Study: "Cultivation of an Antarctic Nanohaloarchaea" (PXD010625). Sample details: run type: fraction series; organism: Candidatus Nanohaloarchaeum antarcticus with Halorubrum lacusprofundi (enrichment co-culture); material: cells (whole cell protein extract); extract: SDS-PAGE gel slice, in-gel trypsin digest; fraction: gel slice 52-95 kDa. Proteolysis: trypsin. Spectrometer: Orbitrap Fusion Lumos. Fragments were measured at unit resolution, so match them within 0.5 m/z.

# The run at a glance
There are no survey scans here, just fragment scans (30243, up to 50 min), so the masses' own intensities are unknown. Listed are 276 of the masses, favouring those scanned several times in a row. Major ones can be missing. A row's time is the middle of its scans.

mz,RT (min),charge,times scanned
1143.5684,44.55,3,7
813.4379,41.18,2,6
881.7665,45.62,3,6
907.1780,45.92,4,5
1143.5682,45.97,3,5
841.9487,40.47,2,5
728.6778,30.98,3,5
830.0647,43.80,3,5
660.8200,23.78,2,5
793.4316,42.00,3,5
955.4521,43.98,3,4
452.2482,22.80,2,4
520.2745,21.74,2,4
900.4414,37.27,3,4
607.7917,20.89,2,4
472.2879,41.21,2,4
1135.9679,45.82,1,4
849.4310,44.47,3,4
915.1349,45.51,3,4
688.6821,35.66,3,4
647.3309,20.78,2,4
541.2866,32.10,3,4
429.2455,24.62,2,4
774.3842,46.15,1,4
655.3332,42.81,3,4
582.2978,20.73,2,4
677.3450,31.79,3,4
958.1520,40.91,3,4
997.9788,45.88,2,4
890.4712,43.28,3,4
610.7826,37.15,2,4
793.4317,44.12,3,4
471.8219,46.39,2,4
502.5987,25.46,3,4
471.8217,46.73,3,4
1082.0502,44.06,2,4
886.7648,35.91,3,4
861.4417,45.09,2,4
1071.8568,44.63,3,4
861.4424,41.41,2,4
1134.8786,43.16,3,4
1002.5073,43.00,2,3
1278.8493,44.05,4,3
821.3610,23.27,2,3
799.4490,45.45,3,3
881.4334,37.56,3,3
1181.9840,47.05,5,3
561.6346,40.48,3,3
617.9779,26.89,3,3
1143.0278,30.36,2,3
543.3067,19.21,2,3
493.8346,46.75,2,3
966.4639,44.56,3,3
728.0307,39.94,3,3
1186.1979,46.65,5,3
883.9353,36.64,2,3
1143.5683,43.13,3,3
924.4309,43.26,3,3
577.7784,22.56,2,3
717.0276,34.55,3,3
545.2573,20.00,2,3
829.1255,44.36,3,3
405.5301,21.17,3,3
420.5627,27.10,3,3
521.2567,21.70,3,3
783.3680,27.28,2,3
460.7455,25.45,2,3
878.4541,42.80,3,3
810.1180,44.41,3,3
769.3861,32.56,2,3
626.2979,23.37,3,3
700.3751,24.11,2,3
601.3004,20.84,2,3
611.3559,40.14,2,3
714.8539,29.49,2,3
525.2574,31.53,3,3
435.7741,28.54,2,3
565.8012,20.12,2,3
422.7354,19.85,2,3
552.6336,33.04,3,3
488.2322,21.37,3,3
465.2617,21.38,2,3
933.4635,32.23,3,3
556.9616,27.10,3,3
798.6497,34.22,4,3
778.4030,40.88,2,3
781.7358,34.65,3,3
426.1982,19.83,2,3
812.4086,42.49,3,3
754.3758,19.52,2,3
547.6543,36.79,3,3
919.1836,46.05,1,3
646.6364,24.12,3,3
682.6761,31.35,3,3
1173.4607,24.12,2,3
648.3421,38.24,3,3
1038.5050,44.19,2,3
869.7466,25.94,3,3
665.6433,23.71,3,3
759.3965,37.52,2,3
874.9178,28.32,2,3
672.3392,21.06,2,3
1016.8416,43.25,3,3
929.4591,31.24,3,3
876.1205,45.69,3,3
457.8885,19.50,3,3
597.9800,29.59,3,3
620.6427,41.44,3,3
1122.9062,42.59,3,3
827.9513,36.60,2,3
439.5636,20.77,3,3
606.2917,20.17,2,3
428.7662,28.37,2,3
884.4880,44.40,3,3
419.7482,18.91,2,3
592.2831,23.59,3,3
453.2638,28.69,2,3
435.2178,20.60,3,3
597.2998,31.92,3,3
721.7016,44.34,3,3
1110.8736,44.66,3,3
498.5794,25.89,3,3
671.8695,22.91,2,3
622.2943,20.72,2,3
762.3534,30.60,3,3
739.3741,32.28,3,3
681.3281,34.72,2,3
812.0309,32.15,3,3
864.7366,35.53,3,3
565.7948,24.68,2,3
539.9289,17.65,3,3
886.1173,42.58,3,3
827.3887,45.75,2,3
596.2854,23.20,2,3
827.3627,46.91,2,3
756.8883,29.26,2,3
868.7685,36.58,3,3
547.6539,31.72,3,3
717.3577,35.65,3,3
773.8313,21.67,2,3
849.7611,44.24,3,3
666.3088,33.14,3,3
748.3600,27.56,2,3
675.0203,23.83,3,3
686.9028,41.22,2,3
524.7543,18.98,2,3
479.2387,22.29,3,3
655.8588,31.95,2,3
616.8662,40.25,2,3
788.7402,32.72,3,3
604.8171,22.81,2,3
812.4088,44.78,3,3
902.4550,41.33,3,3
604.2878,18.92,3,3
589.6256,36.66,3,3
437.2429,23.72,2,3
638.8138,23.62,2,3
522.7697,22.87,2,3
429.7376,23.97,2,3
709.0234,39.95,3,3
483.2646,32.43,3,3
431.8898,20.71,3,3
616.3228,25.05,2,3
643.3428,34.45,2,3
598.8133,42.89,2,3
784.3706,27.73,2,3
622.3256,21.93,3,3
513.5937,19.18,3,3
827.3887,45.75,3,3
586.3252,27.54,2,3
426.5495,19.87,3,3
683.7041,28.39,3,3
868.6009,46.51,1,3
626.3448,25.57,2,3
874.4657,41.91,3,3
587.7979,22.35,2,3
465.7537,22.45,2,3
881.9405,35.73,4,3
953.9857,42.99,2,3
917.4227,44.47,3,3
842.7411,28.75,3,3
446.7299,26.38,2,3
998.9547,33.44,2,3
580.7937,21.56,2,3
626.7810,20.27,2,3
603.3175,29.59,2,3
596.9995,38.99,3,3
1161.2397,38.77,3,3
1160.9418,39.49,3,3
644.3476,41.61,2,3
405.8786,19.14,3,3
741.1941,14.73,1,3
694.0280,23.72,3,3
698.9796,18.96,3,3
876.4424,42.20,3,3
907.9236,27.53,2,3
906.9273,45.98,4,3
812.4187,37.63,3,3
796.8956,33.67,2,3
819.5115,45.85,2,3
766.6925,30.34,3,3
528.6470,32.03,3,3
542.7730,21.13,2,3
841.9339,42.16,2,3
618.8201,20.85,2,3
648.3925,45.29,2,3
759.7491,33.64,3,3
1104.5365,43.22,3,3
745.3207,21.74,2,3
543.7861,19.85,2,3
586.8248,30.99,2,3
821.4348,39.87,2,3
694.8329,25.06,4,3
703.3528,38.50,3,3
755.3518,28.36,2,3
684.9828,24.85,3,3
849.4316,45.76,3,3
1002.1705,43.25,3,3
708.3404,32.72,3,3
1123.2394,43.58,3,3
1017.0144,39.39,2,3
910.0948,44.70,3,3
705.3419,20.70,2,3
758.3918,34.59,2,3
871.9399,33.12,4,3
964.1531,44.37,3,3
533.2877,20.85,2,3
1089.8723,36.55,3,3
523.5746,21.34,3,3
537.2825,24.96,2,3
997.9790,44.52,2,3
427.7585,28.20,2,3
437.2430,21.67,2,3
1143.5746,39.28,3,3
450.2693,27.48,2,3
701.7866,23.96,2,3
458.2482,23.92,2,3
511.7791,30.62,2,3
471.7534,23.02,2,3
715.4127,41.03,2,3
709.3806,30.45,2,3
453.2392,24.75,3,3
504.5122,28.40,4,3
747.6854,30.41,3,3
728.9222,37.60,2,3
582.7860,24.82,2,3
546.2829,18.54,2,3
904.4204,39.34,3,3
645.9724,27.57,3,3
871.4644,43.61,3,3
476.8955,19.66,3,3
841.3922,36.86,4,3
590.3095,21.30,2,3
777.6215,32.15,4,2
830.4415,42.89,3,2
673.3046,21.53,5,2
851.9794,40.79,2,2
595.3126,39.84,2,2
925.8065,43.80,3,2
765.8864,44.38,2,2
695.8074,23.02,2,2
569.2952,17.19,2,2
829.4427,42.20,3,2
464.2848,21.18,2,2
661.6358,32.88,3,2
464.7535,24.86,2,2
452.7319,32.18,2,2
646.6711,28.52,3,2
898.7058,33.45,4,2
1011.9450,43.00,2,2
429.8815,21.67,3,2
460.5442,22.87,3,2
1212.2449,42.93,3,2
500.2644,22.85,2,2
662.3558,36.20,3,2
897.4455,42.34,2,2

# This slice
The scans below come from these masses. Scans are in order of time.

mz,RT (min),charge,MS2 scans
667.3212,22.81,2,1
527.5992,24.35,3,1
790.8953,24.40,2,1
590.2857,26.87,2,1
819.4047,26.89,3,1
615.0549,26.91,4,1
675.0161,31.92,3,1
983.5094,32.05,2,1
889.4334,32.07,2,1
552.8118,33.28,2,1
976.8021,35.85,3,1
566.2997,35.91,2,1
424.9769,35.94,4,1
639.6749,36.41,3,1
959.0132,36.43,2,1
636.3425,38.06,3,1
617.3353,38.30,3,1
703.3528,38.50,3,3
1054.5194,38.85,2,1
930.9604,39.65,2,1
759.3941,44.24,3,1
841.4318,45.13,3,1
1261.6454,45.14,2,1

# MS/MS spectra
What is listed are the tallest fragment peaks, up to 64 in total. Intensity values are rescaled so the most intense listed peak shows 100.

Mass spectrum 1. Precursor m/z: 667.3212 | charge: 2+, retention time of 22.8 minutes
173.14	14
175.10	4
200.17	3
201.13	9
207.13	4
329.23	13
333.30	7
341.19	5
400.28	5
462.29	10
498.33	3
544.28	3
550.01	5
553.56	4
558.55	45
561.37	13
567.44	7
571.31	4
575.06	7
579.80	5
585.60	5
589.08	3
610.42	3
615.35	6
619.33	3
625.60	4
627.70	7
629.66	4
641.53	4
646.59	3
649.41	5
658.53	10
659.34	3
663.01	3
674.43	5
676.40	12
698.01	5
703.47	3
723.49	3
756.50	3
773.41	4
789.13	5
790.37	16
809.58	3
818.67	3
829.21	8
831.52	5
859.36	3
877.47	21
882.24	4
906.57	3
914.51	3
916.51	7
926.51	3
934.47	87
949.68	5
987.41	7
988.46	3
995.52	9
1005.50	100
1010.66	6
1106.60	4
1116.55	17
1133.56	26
Ions assigned: 175.10 -> y1 | 333.30 -> y3 | 462.29 -> y4 | 561.37 -> y5 | 676.40 -> y6 | 790.37 -> y7 | 877.47 -> y8 | 934.47 -> y9 | 1005.50 -> y10 | 1133.56 -> y11 | 567.44 -> y11++ | 201.13 -> b2 | 329.23 -> b3 | 400.28 -> b4 | 859.36 -> y8-H2O | 916.51 -> y9-H2O | 987.41 -> y10-H2O | 1116.55 -> y11-NH3 | 558.55 -> y11-H2O++ | 173.14 -> a2 | 658.53 -> precursor-H2O++
Best candidate: SLQAGSNDVESAR - 99%

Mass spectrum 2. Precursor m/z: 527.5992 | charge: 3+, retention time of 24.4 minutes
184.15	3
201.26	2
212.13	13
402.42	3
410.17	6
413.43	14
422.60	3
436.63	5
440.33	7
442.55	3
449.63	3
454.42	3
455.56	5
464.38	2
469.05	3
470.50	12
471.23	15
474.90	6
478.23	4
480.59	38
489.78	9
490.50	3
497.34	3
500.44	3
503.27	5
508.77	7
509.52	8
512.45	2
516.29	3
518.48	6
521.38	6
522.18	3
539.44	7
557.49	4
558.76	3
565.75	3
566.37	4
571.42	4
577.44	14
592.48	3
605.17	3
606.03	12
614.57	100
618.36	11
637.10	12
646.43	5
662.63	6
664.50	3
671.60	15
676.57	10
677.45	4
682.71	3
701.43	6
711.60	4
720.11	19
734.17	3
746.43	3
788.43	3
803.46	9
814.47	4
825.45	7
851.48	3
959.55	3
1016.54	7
Ions assigned: 440.33 -> y4 | 539.44 -> y5 | 676.57 -> y6 | 959.55 -> y8 | 1016.54 -> y9 | 614.57 -> y11++ | 671.60 -> y12++ | 720.11 -> y13++ | 571.42 -> b11++ | 212.13 -> a3 | 480.59 -> y8++ or y13+++ | 677.45 -> y6 13C
Best candidate: AAPNPNGPWHVGHAR - 99%

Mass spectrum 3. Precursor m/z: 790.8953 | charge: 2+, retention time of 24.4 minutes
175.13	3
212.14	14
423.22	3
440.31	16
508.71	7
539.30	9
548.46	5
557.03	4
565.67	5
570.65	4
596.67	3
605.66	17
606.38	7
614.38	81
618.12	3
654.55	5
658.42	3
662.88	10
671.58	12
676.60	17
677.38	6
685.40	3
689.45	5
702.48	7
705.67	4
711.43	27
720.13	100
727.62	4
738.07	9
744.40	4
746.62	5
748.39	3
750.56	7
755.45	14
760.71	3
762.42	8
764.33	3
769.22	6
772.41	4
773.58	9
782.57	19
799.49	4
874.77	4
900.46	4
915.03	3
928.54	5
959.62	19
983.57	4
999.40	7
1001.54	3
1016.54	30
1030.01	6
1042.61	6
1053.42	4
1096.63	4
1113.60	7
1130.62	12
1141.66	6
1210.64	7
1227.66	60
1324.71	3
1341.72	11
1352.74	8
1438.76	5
Same neutral mass as scan 2, in a different charge state and at about the same time. The peaks in common include that scan's y4, y5, y6, y8, y9, y11++, y12++ and y13++.
Ions assigned: 175.13 -> y1 | 440.31 -> y4 | 539.30 -> y5 | 676.60 -> y6 | 959.62 -> y8 | 1016.54 -> y9 | 1130.62 -> y10 | 1227.66 -> y11 | 614.38 -> y11++ | 1341.72 -> y12 | 671.58 -> y12++ | 1438.76 -> y13 | 720.13 -> y13++ | 755.45 -> y14++ | 1042.61 -> b10 | 1141.66 -> b11 | 658.42 -> y6-H2O | 1210.64 -> y11-NH3 | 1324.71 -> y12-NH3 | 702.48 -> b8-NH3 | 212.14 -> a3
Best candidate: AAPNPNGPWHVGHAR - 99%

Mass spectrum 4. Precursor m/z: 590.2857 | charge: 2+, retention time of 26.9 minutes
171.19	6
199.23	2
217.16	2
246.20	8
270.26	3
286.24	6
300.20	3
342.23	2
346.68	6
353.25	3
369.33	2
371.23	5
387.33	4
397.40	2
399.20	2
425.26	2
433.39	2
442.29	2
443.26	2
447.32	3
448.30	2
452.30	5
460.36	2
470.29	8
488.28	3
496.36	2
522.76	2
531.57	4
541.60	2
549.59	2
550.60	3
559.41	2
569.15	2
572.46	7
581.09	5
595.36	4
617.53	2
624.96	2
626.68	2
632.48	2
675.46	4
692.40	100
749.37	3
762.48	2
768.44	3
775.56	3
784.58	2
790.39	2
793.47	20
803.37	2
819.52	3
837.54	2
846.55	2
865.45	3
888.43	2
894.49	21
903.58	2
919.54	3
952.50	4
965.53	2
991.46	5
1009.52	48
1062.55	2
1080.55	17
Ions assigned: 246.20 -> y2 | 448.30 -> y4 | 595.36 -> y5 | 692.40 -> y6 | 793.47 -> y7 | 894.49 -> y8 | 1009.52 -> y9 | 1080.55 -> y10 | 171.19 -> b2 | 286.24 -> b3 | 387.33 -> b4 | 488.28 -> b5 | 819.52 -> b8 | 675.46 -> y6-NH3 | 991.46 -> y9-H2O | 1062.55 -> y10-H2O | 369.33 -> b4-H2O | 470.29 -> b5-H2O
Best candidate: VADTTPFSDAR - 99%

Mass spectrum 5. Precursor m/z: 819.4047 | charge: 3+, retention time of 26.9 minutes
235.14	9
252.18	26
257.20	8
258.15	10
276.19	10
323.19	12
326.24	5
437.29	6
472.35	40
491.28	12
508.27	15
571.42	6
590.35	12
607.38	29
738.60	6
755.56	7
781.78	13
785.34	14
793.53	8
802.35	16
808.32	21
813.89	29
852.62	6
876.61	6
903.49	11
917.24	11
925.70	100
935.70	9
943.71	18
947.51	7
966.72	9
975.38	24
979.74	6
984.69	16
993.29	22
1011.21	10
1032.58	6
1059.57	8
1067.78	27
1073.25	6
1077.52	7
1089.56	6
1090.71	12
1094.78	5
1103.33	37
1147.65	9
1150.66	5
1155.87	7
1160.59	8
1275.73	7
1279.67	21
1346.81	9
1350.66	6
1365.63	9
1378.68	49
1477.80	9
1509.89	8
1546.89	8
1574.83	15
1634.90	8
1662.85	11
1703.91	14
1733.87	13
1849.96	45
Ions assigned: 276.19 -> y2 | 472.35 -> y4 | 571.42 -> y5 | 984.69 -> y8 | 1147.65 -> y9 | 1275.73 -> y10 | 1346.81 -> y11 | 1509.89 -> y12 | 755.56 -> y12++ | 1849.96 -> y15 | 925.70 -> y15++ | 975.38 -> y16++ | 1067.78 -> y18++ | 1103.33 -> y19++ | 781.78 -> y20+++ | 252.18 -> b2 | 323.19 -> b3 | 437.29 -> b4 | 508.27 -> b5 | 607.38 -> b6 | 947.51 -> b9 | 943.71 -> b16++ | 993.29 -> b17++ | 1155.87 -> b20++ | 258.15 -> y2-H2O | 235.14 -> b2-NH3 | 491.28 -> b5-NH3 | 590.35 -> b6-NH3 | 1032.58 -> b18-H2O++
Best candidate: NHANAVPNEYAQYRQEVPVEK - 99%

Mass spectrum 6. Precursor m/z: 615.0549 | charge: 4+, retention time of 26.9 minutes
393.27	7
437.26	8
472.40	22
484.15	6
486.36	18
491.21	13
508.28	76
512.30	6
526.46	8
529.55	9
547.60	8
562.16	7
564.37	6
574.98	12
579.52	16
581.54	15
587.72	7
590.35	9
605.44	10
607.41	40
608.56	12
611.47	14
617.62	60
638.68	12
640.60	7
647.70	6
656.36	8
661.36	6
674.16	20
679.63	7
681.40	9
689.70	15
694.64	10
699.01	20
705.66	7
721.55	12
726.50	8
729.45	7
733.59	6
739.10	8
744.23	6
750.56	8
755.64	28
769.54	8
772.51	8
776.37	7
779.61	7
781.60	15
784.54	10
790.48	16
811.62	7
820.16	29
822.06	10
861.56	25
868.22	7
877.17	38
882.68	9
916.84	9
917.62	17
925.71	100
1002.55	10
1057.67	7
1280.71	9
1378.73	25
Ions assigned: 472.40 -> y4 | 638.68 -> y10++ | 674.16 -> y11++ | 755.64 -> y12++ | 820.16 -> y13++ | 877.17 -> y14++ | 925.71 -> y15++ | 617.62 -> y15+++ | 781.60 -> y20+++ | 437.26 -> b4 | 508.28 -> b5 | 607.41 -> b6 | 491.21 -> b5-NH3 | 590.35 -> b6-NH3 | 790.48 -> a8 | 608.56 -> b6 13C
Best candidate: NHANAVPNEYAQYRQEVPVEK via the M+1 peak - 98%

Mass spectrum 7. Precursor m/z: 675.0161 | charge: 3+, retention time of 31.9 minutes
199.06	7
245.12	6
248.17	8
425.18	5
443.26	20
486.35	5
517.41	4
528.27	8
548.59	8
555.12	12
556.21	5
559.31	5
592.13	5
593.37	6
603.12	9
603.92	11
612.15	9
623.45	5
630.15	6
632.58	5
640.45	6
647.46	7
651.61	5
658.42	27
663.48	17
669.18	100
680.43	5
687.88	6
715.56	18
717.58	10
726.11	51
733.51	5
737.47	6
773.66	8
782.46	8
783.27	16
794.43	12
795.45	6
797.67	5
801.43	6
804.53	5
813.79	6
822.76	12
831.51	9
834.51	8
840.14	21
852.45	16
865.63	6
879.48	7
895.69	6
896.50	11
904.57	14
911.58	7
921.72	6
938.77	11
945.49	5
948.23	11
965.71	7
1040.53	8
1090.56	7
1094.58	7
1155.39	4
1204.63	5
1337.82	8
Ions assigned: 248.17 -> y2 | 658.42 -> y6 | 852.45 -> y7 | 965.71 -> y8 | 1094.58 -> y9 | 612.15 -> y10++ | 1337.82 -> y11 | 726.11 -> y12++ | 840.14 -> y14++ | 904.57 -> y15++ | 948.23 -> y16++ | 801.43 -> b7 | 640.45 -> y6-H2O | 834.51 -> y7-H2O | 1204.63 -> y10-H2O | 199.06 -> b2-NH3 | 783.27 -> b7-H2O | 1040.53 -> b9-H2O | 879.48 -> b15-H2O++ | 443.26 -> y4-NH3 or b4-NH3 | 773.66 -> b13-H2O++ or y13-H2O++ | 938.77 -> b16++ or y16-H2O++
Best candidate: QSEDLLDQEIH(+57.02)PTVITK - 70%

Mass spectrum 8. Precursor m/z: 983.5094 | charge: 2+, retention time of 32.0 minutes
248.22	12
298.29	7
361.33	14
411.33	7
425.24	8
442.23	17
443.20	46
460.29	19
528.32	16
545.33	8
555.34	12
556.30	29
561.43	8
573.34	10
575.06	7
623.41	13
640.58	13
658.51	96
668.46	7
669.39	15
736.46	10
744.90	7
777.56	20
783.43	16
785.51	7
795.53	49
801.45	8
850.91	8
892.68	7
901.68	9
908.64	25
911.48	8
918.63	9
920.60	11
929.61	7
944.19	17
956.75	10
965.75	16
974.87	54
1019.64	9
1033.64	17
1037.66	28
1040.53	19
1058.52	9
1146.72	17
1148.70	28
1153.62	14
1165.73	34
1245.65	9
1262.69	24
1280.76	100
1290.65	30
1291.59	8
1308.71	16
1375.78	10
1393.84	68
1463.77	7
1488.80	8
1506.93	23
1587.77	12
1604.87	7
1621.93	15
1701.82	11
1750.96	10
Ions assigned: 248.22 -> y2 | 361.33 -> y3 | 561.43 -> y5 | 658.51 -> y6 | 795.53 -> y7 | 908.64 -> y8 | 1037.66 -> y9 | 1165.73 -> y10 | 1280.76 -> y11 | 1393.84 -> y12 | 1506.93 -> y13 | 1621.93 -> y14 | 1750.96 -> y15 | 573.34 -> b5 | 801.45 -> b7 | 929.61 -> b8 | 1058.52 -> b9 | 1308.71 -> b11 | 777.56 -> y7-H2O | 1019.64 -> y9-H2O | 1148.70 -> y10-NH3 | 1262.69 -> y11-H2O | 1375.78 -> y12-H2O | 1604.87 -> y14-NH3 | 442.23 -> b4-H2O | 443.20 -> b4-NH3 | 555.34 -> b5-H2O | 556.30 -> b5-NH3 | 668.46 -> b6-H2O | 669.39 -> b6-NH3 | 783.43 -> b7-H2O | 911.48 -> b8-H2O | 1040.53 -> b9-H2O | 1153.62 -> b10-H2O | 1290.65 -> b11-H2O | 1488.80 -> b13-H2O | 1587.77 -> b14-H2O | 1701.82 -> b15-NH3 | 545.33 -> a5 | 460.29 -> b4 or y4 | 974.87 -> precursor-H2O++ | 1291.59 -> b11-H2O 13C
Best candidate: QSEDLLDQEIHPTVITK - 99%

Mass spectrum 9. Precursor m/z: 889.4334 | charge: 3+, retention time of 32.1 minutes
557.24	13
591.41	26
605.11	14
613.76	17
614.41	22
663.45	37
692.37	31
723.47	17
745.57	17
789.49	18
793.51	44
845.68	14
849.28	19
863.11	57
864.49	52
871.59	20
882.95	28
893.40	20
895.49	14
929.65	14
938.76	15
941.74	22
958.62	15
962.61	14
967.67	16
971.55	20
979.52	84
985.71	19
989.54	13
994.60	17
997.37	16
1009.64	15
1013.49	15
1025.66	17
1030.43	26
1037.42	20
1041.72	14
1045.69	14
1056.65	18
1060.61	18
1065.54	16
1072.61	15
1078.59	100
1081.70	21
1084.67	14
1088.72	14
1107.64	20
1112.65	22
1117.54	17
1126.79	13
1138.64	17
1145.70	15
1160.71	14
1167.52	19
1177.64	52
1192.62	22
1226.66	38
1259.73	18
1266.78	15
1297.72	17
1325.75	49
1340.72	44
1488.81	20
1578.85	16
Ions assigned: 591.41 -> y5 | 692.37 -> y6 | 793.51 -> y7 | 864.49 -> y8 | 979.52 -> y9 | 1078.59 -> y10 | 1177.64 -> y11 | 1340.72 -> y12 | 938.76 -> y17++ | 1081.70 -> y21++ | 1167.52 -> y23++ | 1259.73 -> y25++ | 1041.72 -> b11 | 1112.65 -> b12 | 1226.66 -> b13 | 1325.75 -> b14 | 663.45 -> b14++ | 1488.81 -> b15 | 1060.61 -> y10-H2O | 929.65 -> y17-H2O++ | 605.11 -> b13-H2O++ | 1084.67 -> a12
Best candidate: FALTAAGSAHNANVYVVDATTGETER via the M+1 peak - 99%

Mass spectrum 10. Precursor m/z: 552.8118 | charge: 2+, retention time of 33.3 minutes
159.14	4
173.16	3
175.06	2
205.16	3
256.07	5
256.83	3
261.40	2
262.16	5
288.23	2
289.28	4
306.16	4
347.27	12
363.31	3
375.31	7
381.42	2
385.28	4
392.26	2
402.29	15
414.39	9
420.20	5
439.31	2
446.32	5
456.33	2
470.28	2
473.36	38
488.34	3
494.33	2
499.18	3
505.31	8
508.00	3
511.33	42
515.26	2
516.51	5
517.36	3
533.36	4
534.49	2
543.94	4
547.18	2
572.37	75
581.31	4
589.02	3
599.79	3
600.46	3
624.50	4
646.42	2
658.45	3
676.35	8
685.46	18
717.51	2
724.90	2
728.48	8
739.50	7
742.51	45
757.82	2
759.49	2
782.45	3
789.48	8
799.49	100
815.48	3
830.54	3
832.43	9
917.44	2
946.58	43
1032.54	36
Ions assigned: 175.06 -> y1 | 289.28 -> y2 | 402.29 -> y3 | 473.36 -> y4 | 572.37 -> y5 | 685.46 -> y6 | 742.51 -> y7 | 799.49 -> y8 | 946.58 -> y9 | 159.14 -> b2 | 306.16 -> b3 | 420.20 -> b5 | 533.36 -> b6 | 385.28 -> y3-NH3 | 456.33 -> y4-NH3 | 782.45 -> y8-NH3 | 288.23 -> b3-H2O | 515.26 -> b6-H2O | 392.26 -> a5 | 505.31 -> a6
Best candidate: SAFGGIVALNR - 99%

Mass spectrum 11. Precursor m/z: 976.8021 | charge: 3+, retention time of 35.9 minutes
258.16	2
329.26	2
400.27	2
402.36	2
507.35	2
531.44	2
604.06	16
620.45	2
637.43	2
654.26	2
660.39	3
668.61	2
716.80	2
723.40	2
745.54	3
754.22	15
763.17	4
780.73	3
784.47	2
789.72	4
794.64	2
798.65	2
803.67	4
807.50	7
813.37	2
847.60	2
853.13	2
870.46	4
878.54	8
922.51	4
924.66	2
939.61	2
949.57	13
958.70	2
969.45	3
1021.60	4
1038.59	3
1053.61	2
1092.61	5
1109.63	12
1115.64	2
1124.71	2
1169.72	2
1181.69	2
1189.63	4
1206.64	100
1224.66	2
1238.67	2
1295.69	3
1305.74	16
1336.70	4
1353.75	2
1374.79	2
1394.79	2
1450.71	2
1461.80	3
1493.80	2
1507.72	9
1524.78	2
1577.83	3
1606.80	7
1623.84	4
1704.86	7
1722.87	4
Ions assigned: 402.36 -> y4 | 531.44 -> y5 | 660.39 -> y6 | 807.50 -> y7 | 878.54 -> y8 | 949.57 -> y9 | 1206.64 -> y11 | 1305.74 -> y12 | 1461.80 -> y14 | 1704.86 -> y16 | 1038.59 -> b10 | 1224.66 -> b12 | 1353.75 -> b13 | 1524.78 -> b15 | 763.17 -> b15++ | 1623.84 -> b16 | 1722.87 -> b17 | 1189.63 -> y11-NH3 | 637.43 -> b7-H2O | 784.47 -> b8-H2O | 922.51 -> b9-NH3 | 1021.60 -> b10-NH3 | 1336.70 -> b13-NH3 | 1450.71 -> b14-NH3 | 1507.72 -> b15-NH3 | 754.22 -> b15-H2O++ | 1606.80 -> b16-NH3 | 604.06 -> y11++ or b12-H2O++ | 1109.63 -> y10 or b11
Best candidate: QTGGPTIFHVADENGVVPC(+57.02)AAFEEAGVR - 99%

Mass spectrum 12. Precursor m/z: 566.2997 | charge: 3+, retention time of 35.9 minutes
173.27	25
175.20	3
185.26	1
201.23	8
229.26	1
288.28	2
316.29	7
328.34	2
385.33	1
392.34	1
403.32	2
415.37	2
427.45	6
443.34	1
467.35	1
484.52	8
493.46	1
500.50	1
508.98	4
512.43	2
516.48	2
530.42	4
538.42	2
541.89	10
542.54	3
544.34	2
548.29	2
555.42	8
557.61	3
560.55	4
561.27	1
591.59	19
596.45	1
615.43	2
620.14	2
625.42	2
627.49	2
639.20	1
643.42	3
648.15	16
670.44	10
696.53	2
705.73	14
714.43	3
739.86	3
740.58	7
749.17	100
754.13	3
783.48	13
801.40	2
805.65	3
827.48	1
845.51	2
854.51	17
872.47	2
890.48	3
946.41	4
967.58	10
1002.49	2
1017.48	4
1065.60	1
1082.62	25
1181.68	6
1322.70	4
Ions assigned: 175.20 -> y1 | 555.42 -> y4 | 670.44 -> y5 | 783.48 -> y6 | 854.51 -> y7 | 967.58 -> y8 | 484.52 -> y8++ | 1082.62 -> y9 | 541.89 -> y9++ | 1181.68 -> y10 | 591.59 -> y10++ | 648.15 -> y11++ | 705.73 -> y12++ | 749.17 -> y13++ | 805.65 -> y14++ | 201.23 -> b2 | 615.43 -> b6 | 538.42 -> y4-NH3 | 173.27 -> a2 | 560.55 -> precursor-H2O+++
Best candidate: SLSDLVDLAIDKHDR - 99%

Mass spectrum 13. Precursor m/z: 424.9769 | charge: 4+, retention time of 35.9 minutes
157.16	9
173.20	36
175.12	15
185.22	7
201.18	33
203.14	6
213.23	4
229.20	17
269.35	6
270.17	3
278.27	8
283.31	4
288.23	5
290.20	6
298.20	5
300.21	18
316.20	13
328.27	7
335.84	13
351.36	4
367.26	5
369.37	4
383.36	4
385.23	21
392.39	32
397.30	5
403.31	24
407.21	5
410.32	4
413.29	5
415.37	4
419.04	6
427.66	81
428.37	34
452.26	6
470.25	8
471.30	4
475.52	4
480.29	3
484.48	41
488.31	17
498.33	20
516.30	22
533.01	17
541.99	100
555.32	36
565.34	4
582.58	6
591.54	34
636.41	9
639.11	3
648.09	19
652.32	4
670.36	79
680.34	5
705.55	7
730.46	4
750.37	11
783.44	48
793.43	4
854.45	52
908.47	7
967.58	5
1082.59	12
Same neutral mass as scan 12, at another charge and at about the same time. Recurring here: that scan's y7, y8, y8++, y9, y9++, y10++, y11++ and y12++.
Ions assigned: 175.12 -> y1 | 290.20 -> y2 | 555.32 -> y4 | 278.27 -> y4++ | 670.36 -> y5 | 335.84 -> y5++ | 783.44 -> y6 | 392.39 -> y6++ | 854.45 -> y7 | 427.66 -> y7++ | 967.58 -> y8 | 484.48 -> y8++ | 1082.59 -> y9 | 541.99 -> y9++ | 591.54 -> y10++ | 648.09 -> y11++ | 705.55 -> y12++ | 201.18 -> b2 | 288.23 -> b3 | 403.31 -> b4 | 516.30 -> b5 | 730.46 -> b7 | 157.16 -> y1-H2O | 652.32 -> y5-H2O | 533.01 -> y9-H2O++ | 385.23 -> b4-H2O | 498.33 -> b5-H2O | 413.29 -> b8-H2O++ | 173.20 -> a2 | 488.31 -> a5
Best candidate: SLSDLVDLAIDKHDR - 99%

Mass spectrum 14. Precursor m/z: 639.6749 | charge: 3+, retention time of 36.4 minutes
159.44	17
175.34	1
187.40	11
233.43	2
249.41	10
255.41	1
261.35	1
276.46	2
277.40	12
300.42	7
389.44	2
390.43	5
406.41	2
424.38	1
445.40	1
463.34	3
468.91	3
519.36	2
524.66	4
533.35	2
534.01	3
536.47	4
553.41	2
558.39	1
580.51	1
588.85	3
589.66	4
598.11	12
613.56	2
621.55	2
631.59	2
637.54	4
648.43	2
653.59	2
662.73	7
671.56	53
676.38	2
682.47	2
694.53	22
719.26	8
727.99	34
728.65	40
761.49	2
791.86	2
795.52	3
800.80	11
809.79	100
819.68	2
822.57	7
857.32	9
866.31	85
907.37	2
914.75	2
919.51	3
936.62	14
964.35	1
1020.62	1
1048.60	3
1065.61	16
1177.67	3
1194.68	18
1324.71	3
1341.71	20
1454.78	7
Ions assigned: 389.44 -> y3 | 536.47 -> y4 | 637.54 -> y5 | 694.53 -> y6 | 822.57 -> y7 | 936.62 -> y8 | 468.91 -> y8++ | 1065.61 -> y9 | 1194.68 -> y10 | 598.11 -> y10++ | 1341.71 -> y11 | 671.56 -> y11++ | 1454.78 -> y12 | 727.99 -> y12++ | 809.79 -> y13++ | 866.31 -> y14++ | 187.40 -> b2 | 300.42 -> b3 | 463.34 -> b4 | 919.51 -> y8-NH3 | 1048.60 -> y9-NH3 | 1177.67 -> y10-NH3 | 588.85 -> y10-H2O++ | 1324.71 -> y11-NH3 | 857.32 -> y14-H2O++ | 159.44 -> a2 | 800.80 -> y13-H2O++ or y13-NH3++
Best candidate: SVIYLFEENKGTFLTR - 99%

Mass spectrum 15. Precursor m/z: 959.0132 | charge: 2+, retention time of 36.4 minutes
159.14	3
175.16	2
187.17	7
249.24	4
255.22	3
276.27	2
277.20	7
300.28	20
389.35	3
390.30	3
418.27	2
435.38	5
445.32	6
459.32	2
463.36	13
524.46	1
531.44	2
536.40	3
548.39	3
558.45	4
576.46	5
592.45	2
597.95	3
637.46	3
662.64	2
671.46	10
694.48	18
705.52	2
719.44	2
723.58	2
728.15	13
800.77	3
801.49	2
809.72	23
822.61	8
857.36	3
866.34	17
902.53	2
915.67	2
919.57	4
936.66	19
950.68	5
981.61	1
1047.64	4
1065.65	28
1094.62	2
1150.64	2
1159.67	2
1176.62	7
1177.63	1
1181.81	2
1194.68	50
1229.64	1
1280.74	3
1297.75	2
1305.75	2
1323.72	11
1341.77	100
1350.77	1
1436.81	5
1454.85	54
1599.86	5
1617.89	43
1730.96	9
The same neutral mass as scan 14, in a different charge state and at about the same time. Recurring here: scan 14's y10, y10++, y11, y11++, y12, y12++, y13++ and y14++.
Ions assigned: 175.16 -> y1 | 276.27 -> y2 | 389.35 -> y3 | 536.40 -> y4 | 637.46 -> y5 | 694.48 -> y6 | 822.61 -> y7 | 936.66 -> y8 | 1065.65 -> y9 | 1194.68 -> y10 | 597.95 -> y10++ | 1341.77 -> y11 | 671.46 -> y11++ | 1454.85 -> y12 | 728.15 -> y12++ | 1617.89 -> y13 | 809.72 -> y13++ | 1730.96 -> y14 | 866.34 -> y14++ | 915.67 -> y15++ | 187.17 -> b2 | 300.28 -> b3 | 463.36 -> b4 | 576.46 -> b5 | 981.61 -> b8 | 1280.74 -> b11 | 919.57 -> y8-NH3 | 1047.64 -> y9-H2O | 1176.62 -> y10-H2O | 1323.72 -> y11-H2O | 1436.81 -> y12-H2O | 1599.86 -> y13-H2O | 445.32 -> b4-H2O | 558.45 -> b5-H2O | 705.52 -> b6-H2O | 159.14 -> a2 | 435.38 -> a4 | 548.39 -> a5
Best candidate: SVIYLFEENKGTFLTR - 99%

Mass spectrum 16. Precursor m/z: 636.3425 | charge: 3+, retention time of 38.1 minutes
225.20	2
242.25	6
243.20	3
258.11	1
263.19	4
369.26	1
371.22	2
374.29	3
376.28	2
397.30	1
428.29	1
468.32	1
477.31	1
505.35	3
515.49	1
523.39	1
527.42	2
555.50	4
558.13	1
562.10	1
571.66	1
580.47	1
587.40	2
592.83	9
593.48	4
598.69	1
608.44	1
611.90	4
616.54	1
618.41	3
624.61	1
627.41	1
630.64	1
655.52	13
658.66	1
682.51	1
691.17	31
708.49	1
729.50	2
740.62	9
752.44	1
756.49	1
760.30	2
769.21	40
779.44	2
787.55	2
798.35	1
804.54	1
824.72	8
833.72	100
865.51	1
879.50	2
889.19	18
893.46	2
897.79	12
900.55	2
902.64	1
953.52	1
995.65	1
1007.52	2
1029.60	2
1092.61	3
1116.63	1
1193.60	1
Ions assigned: 555.50 -> y9++ | 611.90 -> y10++ | 655.52 -> y11++ | 691.17 -> y12++ | 740.62 -> y13++ | 769.21 -> y14++ | 833.72 -> y15++ | 897.79 -> y16++ | 242.25 -> b2 | 1092.61 -> y9-NH3 | 824.72 -> y15-H2O++ | 592.83 -> y16-H2O+++ | 225.20 -> b2-NH3
Best candidate: IQEGVASLGGFAE(+57.02)IFRR - 65%

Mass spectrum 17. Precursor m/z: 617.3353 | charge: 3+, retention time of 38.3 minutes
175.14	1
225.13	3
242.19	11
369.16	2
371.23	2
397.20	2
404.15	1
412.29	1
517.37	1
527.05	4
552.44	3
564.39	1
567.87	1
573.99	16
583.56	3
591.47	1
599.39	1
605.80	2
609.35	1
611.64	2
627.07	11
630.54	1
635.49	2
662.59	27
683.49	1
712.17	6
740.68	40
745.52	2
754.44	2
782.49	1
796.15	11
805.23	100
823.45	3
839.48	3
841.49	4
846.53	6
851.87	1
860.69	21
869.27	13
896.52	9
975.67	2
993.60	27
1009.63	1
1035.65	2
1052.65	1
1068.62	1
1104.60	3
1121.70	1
Ions assigned: 527.05 -> y9++ | 583.56 -> y10++ | 627.07 -> y11++ | 662.59 -> y12++ | 712.17 -> y13++ | 740.68 -> y14++ | 805.23 -> y15++ | 869.27 -> y16++ | 242.19 -> b2 | 371.23 -> b3 | 1035.65 -> y9-NH3 | 796.15 -> y15-H2O++ | 225.13 -> b2-NH3 | 573.99 -> y16-H2O+++ or y16-NH3+++
Best candidate: IQEGVASLGGFAEIFRR - 99%

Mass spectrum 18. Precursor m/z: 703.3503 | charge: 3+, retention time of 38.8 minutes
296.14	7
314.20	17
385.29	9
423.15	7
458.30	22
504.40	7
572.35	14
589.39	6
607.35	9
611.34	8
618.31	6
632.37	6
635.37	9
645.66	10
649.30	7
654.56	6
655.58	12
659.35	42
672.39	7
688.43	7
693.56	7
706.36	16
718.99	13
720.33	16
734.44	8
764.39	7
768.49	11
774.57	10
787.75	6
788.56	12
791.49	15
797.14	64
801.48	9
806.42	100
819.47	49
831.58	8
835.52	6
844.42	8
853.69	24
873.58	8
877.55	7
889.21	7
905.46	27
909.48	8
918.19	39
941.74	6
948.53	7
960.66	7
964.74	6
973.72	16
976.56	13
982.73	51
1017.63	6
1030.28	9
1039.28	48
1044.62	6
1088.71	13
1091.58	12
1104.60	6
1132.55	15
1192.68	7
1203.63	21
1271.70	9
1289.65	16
Ions assigned: 458.30 -> y4 | 572.35 -> y5 | 659.35 -> y6 | 806.42 -> y7 | 905.46 -> y8 | 976.56 -> y9 | 1091.58 -> y10 | 1192.68 -> y11 | 1289.65 -> y12 | 645.66 -> y12++ | 720.33 -> b6 | 819.47 -> b7 | 1017.63 -> b9 | 1132.55 -> b10 | 1203.63 -> b11 | 1271.70 -> y12-H2O | 801.48 -> b7-H2O
Best candidate: IALFC(+57.02)DVPTDAVFSNPDVK - 99%

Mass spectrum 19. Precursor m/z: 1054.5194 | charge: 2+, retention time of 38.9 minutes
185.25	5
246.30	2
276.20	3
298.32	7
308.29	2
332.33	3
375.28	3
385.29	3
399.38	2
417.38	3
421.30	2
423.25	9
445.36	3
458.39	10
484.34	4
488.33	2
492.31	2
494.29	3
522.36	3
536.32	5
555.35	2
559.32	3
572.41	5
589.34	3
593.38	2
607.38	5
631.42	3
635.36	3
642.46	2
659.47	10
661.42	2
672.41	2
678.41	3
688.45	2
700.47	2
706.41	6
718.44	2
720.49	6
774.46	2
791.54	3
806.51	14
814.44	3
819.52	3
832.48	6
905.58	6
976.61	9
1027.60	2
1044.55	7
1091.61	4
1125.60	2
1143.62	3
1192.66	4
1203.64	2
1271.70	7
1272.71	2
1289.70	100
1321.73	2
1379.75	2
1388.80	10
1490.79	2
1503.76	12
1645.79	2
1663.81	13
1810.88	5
The same neutral mass as scan 18, at another charge and at about the same time. Shared peaks include scan 18's y5, y6, y7, y8, y9, y10, y11 and y12.
Ions assigned: 246.30 -> y2 | 458.39 -> y4 | 572.41 -> y5 | 659.47 -> y6 | 806.51 -> y7 | 905.58 -> y8 | 976.61 -> y9 | 1091.61 -> y10 | 1192.66 -> y11 | 1289.70 -> y12 | 1388.80 -> y13 | 1503.76 -> y14 | 1663.81 -> y15 | 832.48 -> y15++ | 1810.88 -> y16 | 185.25 -> b2 | 298.32 -> b3 | 445.36 -> b4 | 720.49 -> b6 | 819.52 -> b7 | 1203.64 -> b11 | 555.35 -> y5-NH3 | 1271.70 -> y12-H2O | 1645.79 -> y15-H2O | 417.38 -> a4 | 791.54 -> a7
Best candidate: IALFC(+57.02)DVPTDAVFSNPDVK - 99%

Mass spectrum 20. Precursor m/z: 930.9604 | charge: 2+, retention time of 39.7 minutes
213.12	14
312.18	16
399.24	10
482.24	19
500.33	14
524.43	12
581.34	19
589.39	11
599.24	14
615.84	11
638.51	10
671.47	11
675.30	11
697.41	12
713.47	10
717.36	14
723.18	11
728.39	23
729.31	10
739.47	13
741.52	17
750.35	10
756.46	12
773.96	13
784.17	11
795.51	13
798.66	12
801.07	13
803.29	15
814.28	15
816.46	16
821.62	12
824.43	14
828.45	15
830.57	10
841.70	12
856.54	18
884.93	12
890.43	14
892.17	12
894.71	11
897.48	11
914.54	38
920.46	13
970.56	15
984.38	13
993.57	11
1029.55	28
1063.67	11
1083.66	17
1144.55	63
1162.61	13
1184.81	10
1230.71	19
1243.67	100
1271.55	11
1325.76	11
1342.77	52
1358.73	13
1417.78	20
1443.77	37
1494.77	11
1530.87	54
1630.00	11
Ions assigned: 524.43 -> y4 | 671.47 -> y5 | 728.39 -> y6 | 914.54 -> y7 | 1029.55 -> y8 | 1144.55 -> y9 | 1243.67 -> y10 | 1342.77 -> y11 | 1443.77 -> y12 | 1530.87 -> y13 | 1630.00 -> y14 | 897.48 -> y7-NH3 | 213.12 -> b2-H2O | 312.18 -> b3-H2O | 399.24 -> b4-H2O | 500.33 -> b5-H2O | 589.39 -> a6 | 729.31 -> y6 13C
Best candidate: ETVSTVVDDWGFTYLK via the M+1 peak - 99%

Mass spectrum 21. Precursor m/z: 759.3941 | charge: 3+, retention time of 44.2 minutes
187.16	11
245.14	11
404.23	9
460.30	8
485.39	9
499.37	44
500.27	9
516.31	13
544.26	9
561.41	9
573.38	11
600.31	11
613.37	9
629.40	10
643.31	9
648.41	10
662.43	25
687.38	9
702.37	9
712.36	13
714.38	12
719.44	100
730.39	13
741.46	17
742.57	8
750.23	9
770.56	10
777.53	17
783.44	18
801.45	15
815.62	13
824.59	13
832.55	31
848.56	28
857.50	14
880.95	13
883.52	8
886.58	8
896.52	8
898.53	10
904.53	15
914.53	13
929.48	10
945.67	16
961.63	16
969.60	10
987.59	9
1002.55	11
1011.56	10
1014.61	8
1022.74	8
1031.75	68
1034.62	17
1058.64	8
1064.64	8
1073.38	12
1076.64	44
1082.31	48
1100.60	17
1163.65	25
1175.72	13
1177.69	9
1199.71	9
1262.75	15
Ions assigned: 404.23 -> y4 | 648.41 -> y6 | 777.53 -> y7 | 848.56 -> y8 | 1034.62 -> y10 | 1163.65 -> y11 | 1262.75 -> y12 | 824.59 -> y15++ | 945.67 -> y17++ | 1031.75 -> y19++ | 1082.31 -> y20++ | 516.31 -> b5 | 629.40 -> b6 | 886.58 -> b8 | 1014.61 -> b9 | 187.16 -> a2 | 730.39 -> a7
Best candidate: LTGDEIEQKVESVAEMLGISK - 99%

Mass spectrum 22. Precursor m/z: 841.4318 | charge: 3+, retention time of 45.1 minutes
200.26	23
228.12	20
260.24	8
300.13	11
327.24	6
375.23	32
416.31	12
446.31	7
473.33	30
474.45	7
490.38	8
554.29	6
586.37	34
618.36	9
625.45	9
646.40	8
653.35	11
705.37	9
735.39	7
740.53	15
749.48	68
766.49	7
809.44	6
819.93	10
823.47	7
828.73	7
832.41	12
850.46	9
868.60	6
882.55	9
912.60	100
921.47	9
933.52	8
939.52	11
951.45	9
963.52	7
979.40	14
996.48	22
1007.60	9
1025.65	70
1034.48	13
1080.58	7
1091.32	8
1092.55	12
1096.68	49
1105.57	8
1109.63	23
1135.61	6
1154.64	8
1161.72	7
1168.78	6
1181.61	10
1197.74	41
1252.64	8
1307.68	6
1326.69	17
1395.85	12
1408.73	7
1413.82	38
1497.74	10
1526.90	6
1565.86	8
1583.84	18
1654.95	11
Ions assigned: 260.24 -> y2 | 416.31 -> y4 | 473.33 -> y5 | 586.37 -> y6 | 749.48 -> y7 | 912.60 -> y8 | 1025.65 -> y9 | 1096.68 -> y10 | 1197.74 -> y11 | 1326.69 -> y12 | 1413.82 -> y13 | 1526.90 -> y14 | 1583.84 -> y15 | 1654.95 -> y16 | 228.12 -> b2 | 375.23 -> b3 | 446.31 -> b4 | 618.36 -> b6 | 705.37 -> b7 | 868.60 -> b8 | 939.52 -> b9 | 996.48 -> b10 | 1109.63 -> b11 | 1497.74 -> b15 | 1007.60 -> y9-H2O | 1565.86 -> y15-H2O | 850.46 -> b8-H2O | 921.47 -> b9-H2O | 979.40 -> b10-NH3 | 1092.55 -> b11-NH3 | 1307.68 -> b13-H2O | 1408.73 -> b14-H2O | 740.53 -> b15-H2O++ | 200.26 -> a2 | 474.45 -> y5 13C
Best candidate: NLFAGDSYAGLSETALYYIGGVIK - 99%

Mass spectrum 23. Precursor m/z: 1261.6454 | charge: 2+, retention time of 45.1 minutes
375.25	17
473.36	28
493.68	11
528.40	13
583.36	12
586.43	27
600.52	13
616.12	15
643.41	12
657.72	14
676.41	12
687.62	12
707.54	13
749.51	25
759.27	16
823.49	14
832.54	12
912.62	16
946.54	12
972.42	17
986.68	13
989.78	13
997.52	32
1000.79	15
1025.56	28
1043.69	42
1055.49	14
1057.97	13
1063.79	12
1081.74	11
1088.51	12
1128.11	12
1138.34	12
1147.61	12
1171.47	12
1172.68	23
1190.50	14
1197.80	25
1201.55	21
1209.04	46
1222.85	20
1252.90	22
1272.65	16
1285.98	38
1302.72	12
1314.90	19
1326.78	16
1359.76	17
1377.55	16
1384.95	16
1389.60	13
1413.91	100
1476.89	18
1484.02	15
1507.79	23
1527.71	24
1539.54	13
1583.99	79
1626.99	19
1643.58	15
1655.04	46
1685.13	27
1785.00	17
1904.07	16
Same neutral mass as scan 22, in a different charge state and at about the same time. Recurring here: that scan's y7, y8, y9, y11, y12, y13, y15 and y16.
Ions assigned: 473.36 -> y5 | 586.43 -> y6 | 749.51 -> y7 | 912.62 -> y8 | 1025.56 -> y9 | 1197.80 -> y11 | 1326.78 -> y12 | 1413.91 -> y13 | 707.54 -> y13++ | 1583.99 -> y15 | 1655.04 -> y16 | 375.25 -> b3 | 600.52 -> b6-H2O | 1252.90 -> precursor-H2O++
Best candidate: NLFAGDSYAGLSETALYYIGGVIK - 99%

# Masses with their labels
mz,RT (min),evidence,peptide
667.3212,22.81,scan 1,SLQAGSNDVESAR
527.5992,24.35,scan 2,AAPNPNGPWHVGHAR
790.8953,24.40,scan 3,AAPNPNGPWHVGHAR
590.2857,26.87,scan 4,VADTTPFSDAR
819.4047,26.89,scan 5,NHANAVPNEYAQYRQEVPVEK
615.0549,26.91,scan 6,NHANAVPNEYAQYRQEVPVEK via the M+1 peak
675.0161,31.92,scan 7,QSEDLLDQEIH(+57.02)PTVITK (uncertain)
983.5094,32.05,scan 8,QSEDLLDQEIHPTVITK
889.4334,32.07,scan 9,FALTAAGSAHNANVYVVDATTGETER via the M+1 peak
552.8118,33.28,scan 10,SAFGGIVALNR
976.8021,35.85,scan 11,QTGGPTIFHVADENGVVPC(+57.02)AAFEEAGVR
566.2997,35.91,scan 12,SLSDLVDLAIDKHDR
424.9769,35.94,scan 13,SLSDLVDLAIDKHDR
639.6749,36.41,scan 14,SVIYLFEENKGTFLTR
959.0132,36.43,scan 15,SVIYLFEENKGTFLTR
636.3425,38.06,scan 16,IQEGVASLGGFAE(+57.02)IFRR (uncertain)
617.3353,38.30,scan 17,IQEGVASLGGFAEIFRR
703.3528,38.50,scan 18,IALFC(+57.02)DVPTDAVFSNPDVK
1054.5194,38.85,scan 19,IALFC(+57.02)DVPTDAVFSNPDVK
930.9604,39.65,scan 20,ETVSTVVDDWGFTYLK via the M+1 peak
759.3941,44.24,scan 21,LTGDEIEQKVESVAEMLGISK
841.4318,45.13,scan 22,NLFAGDSYAGLSETALYYIGGVIK
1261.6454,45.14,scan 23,NLFAGDSYAGLSETALYYIGGVIK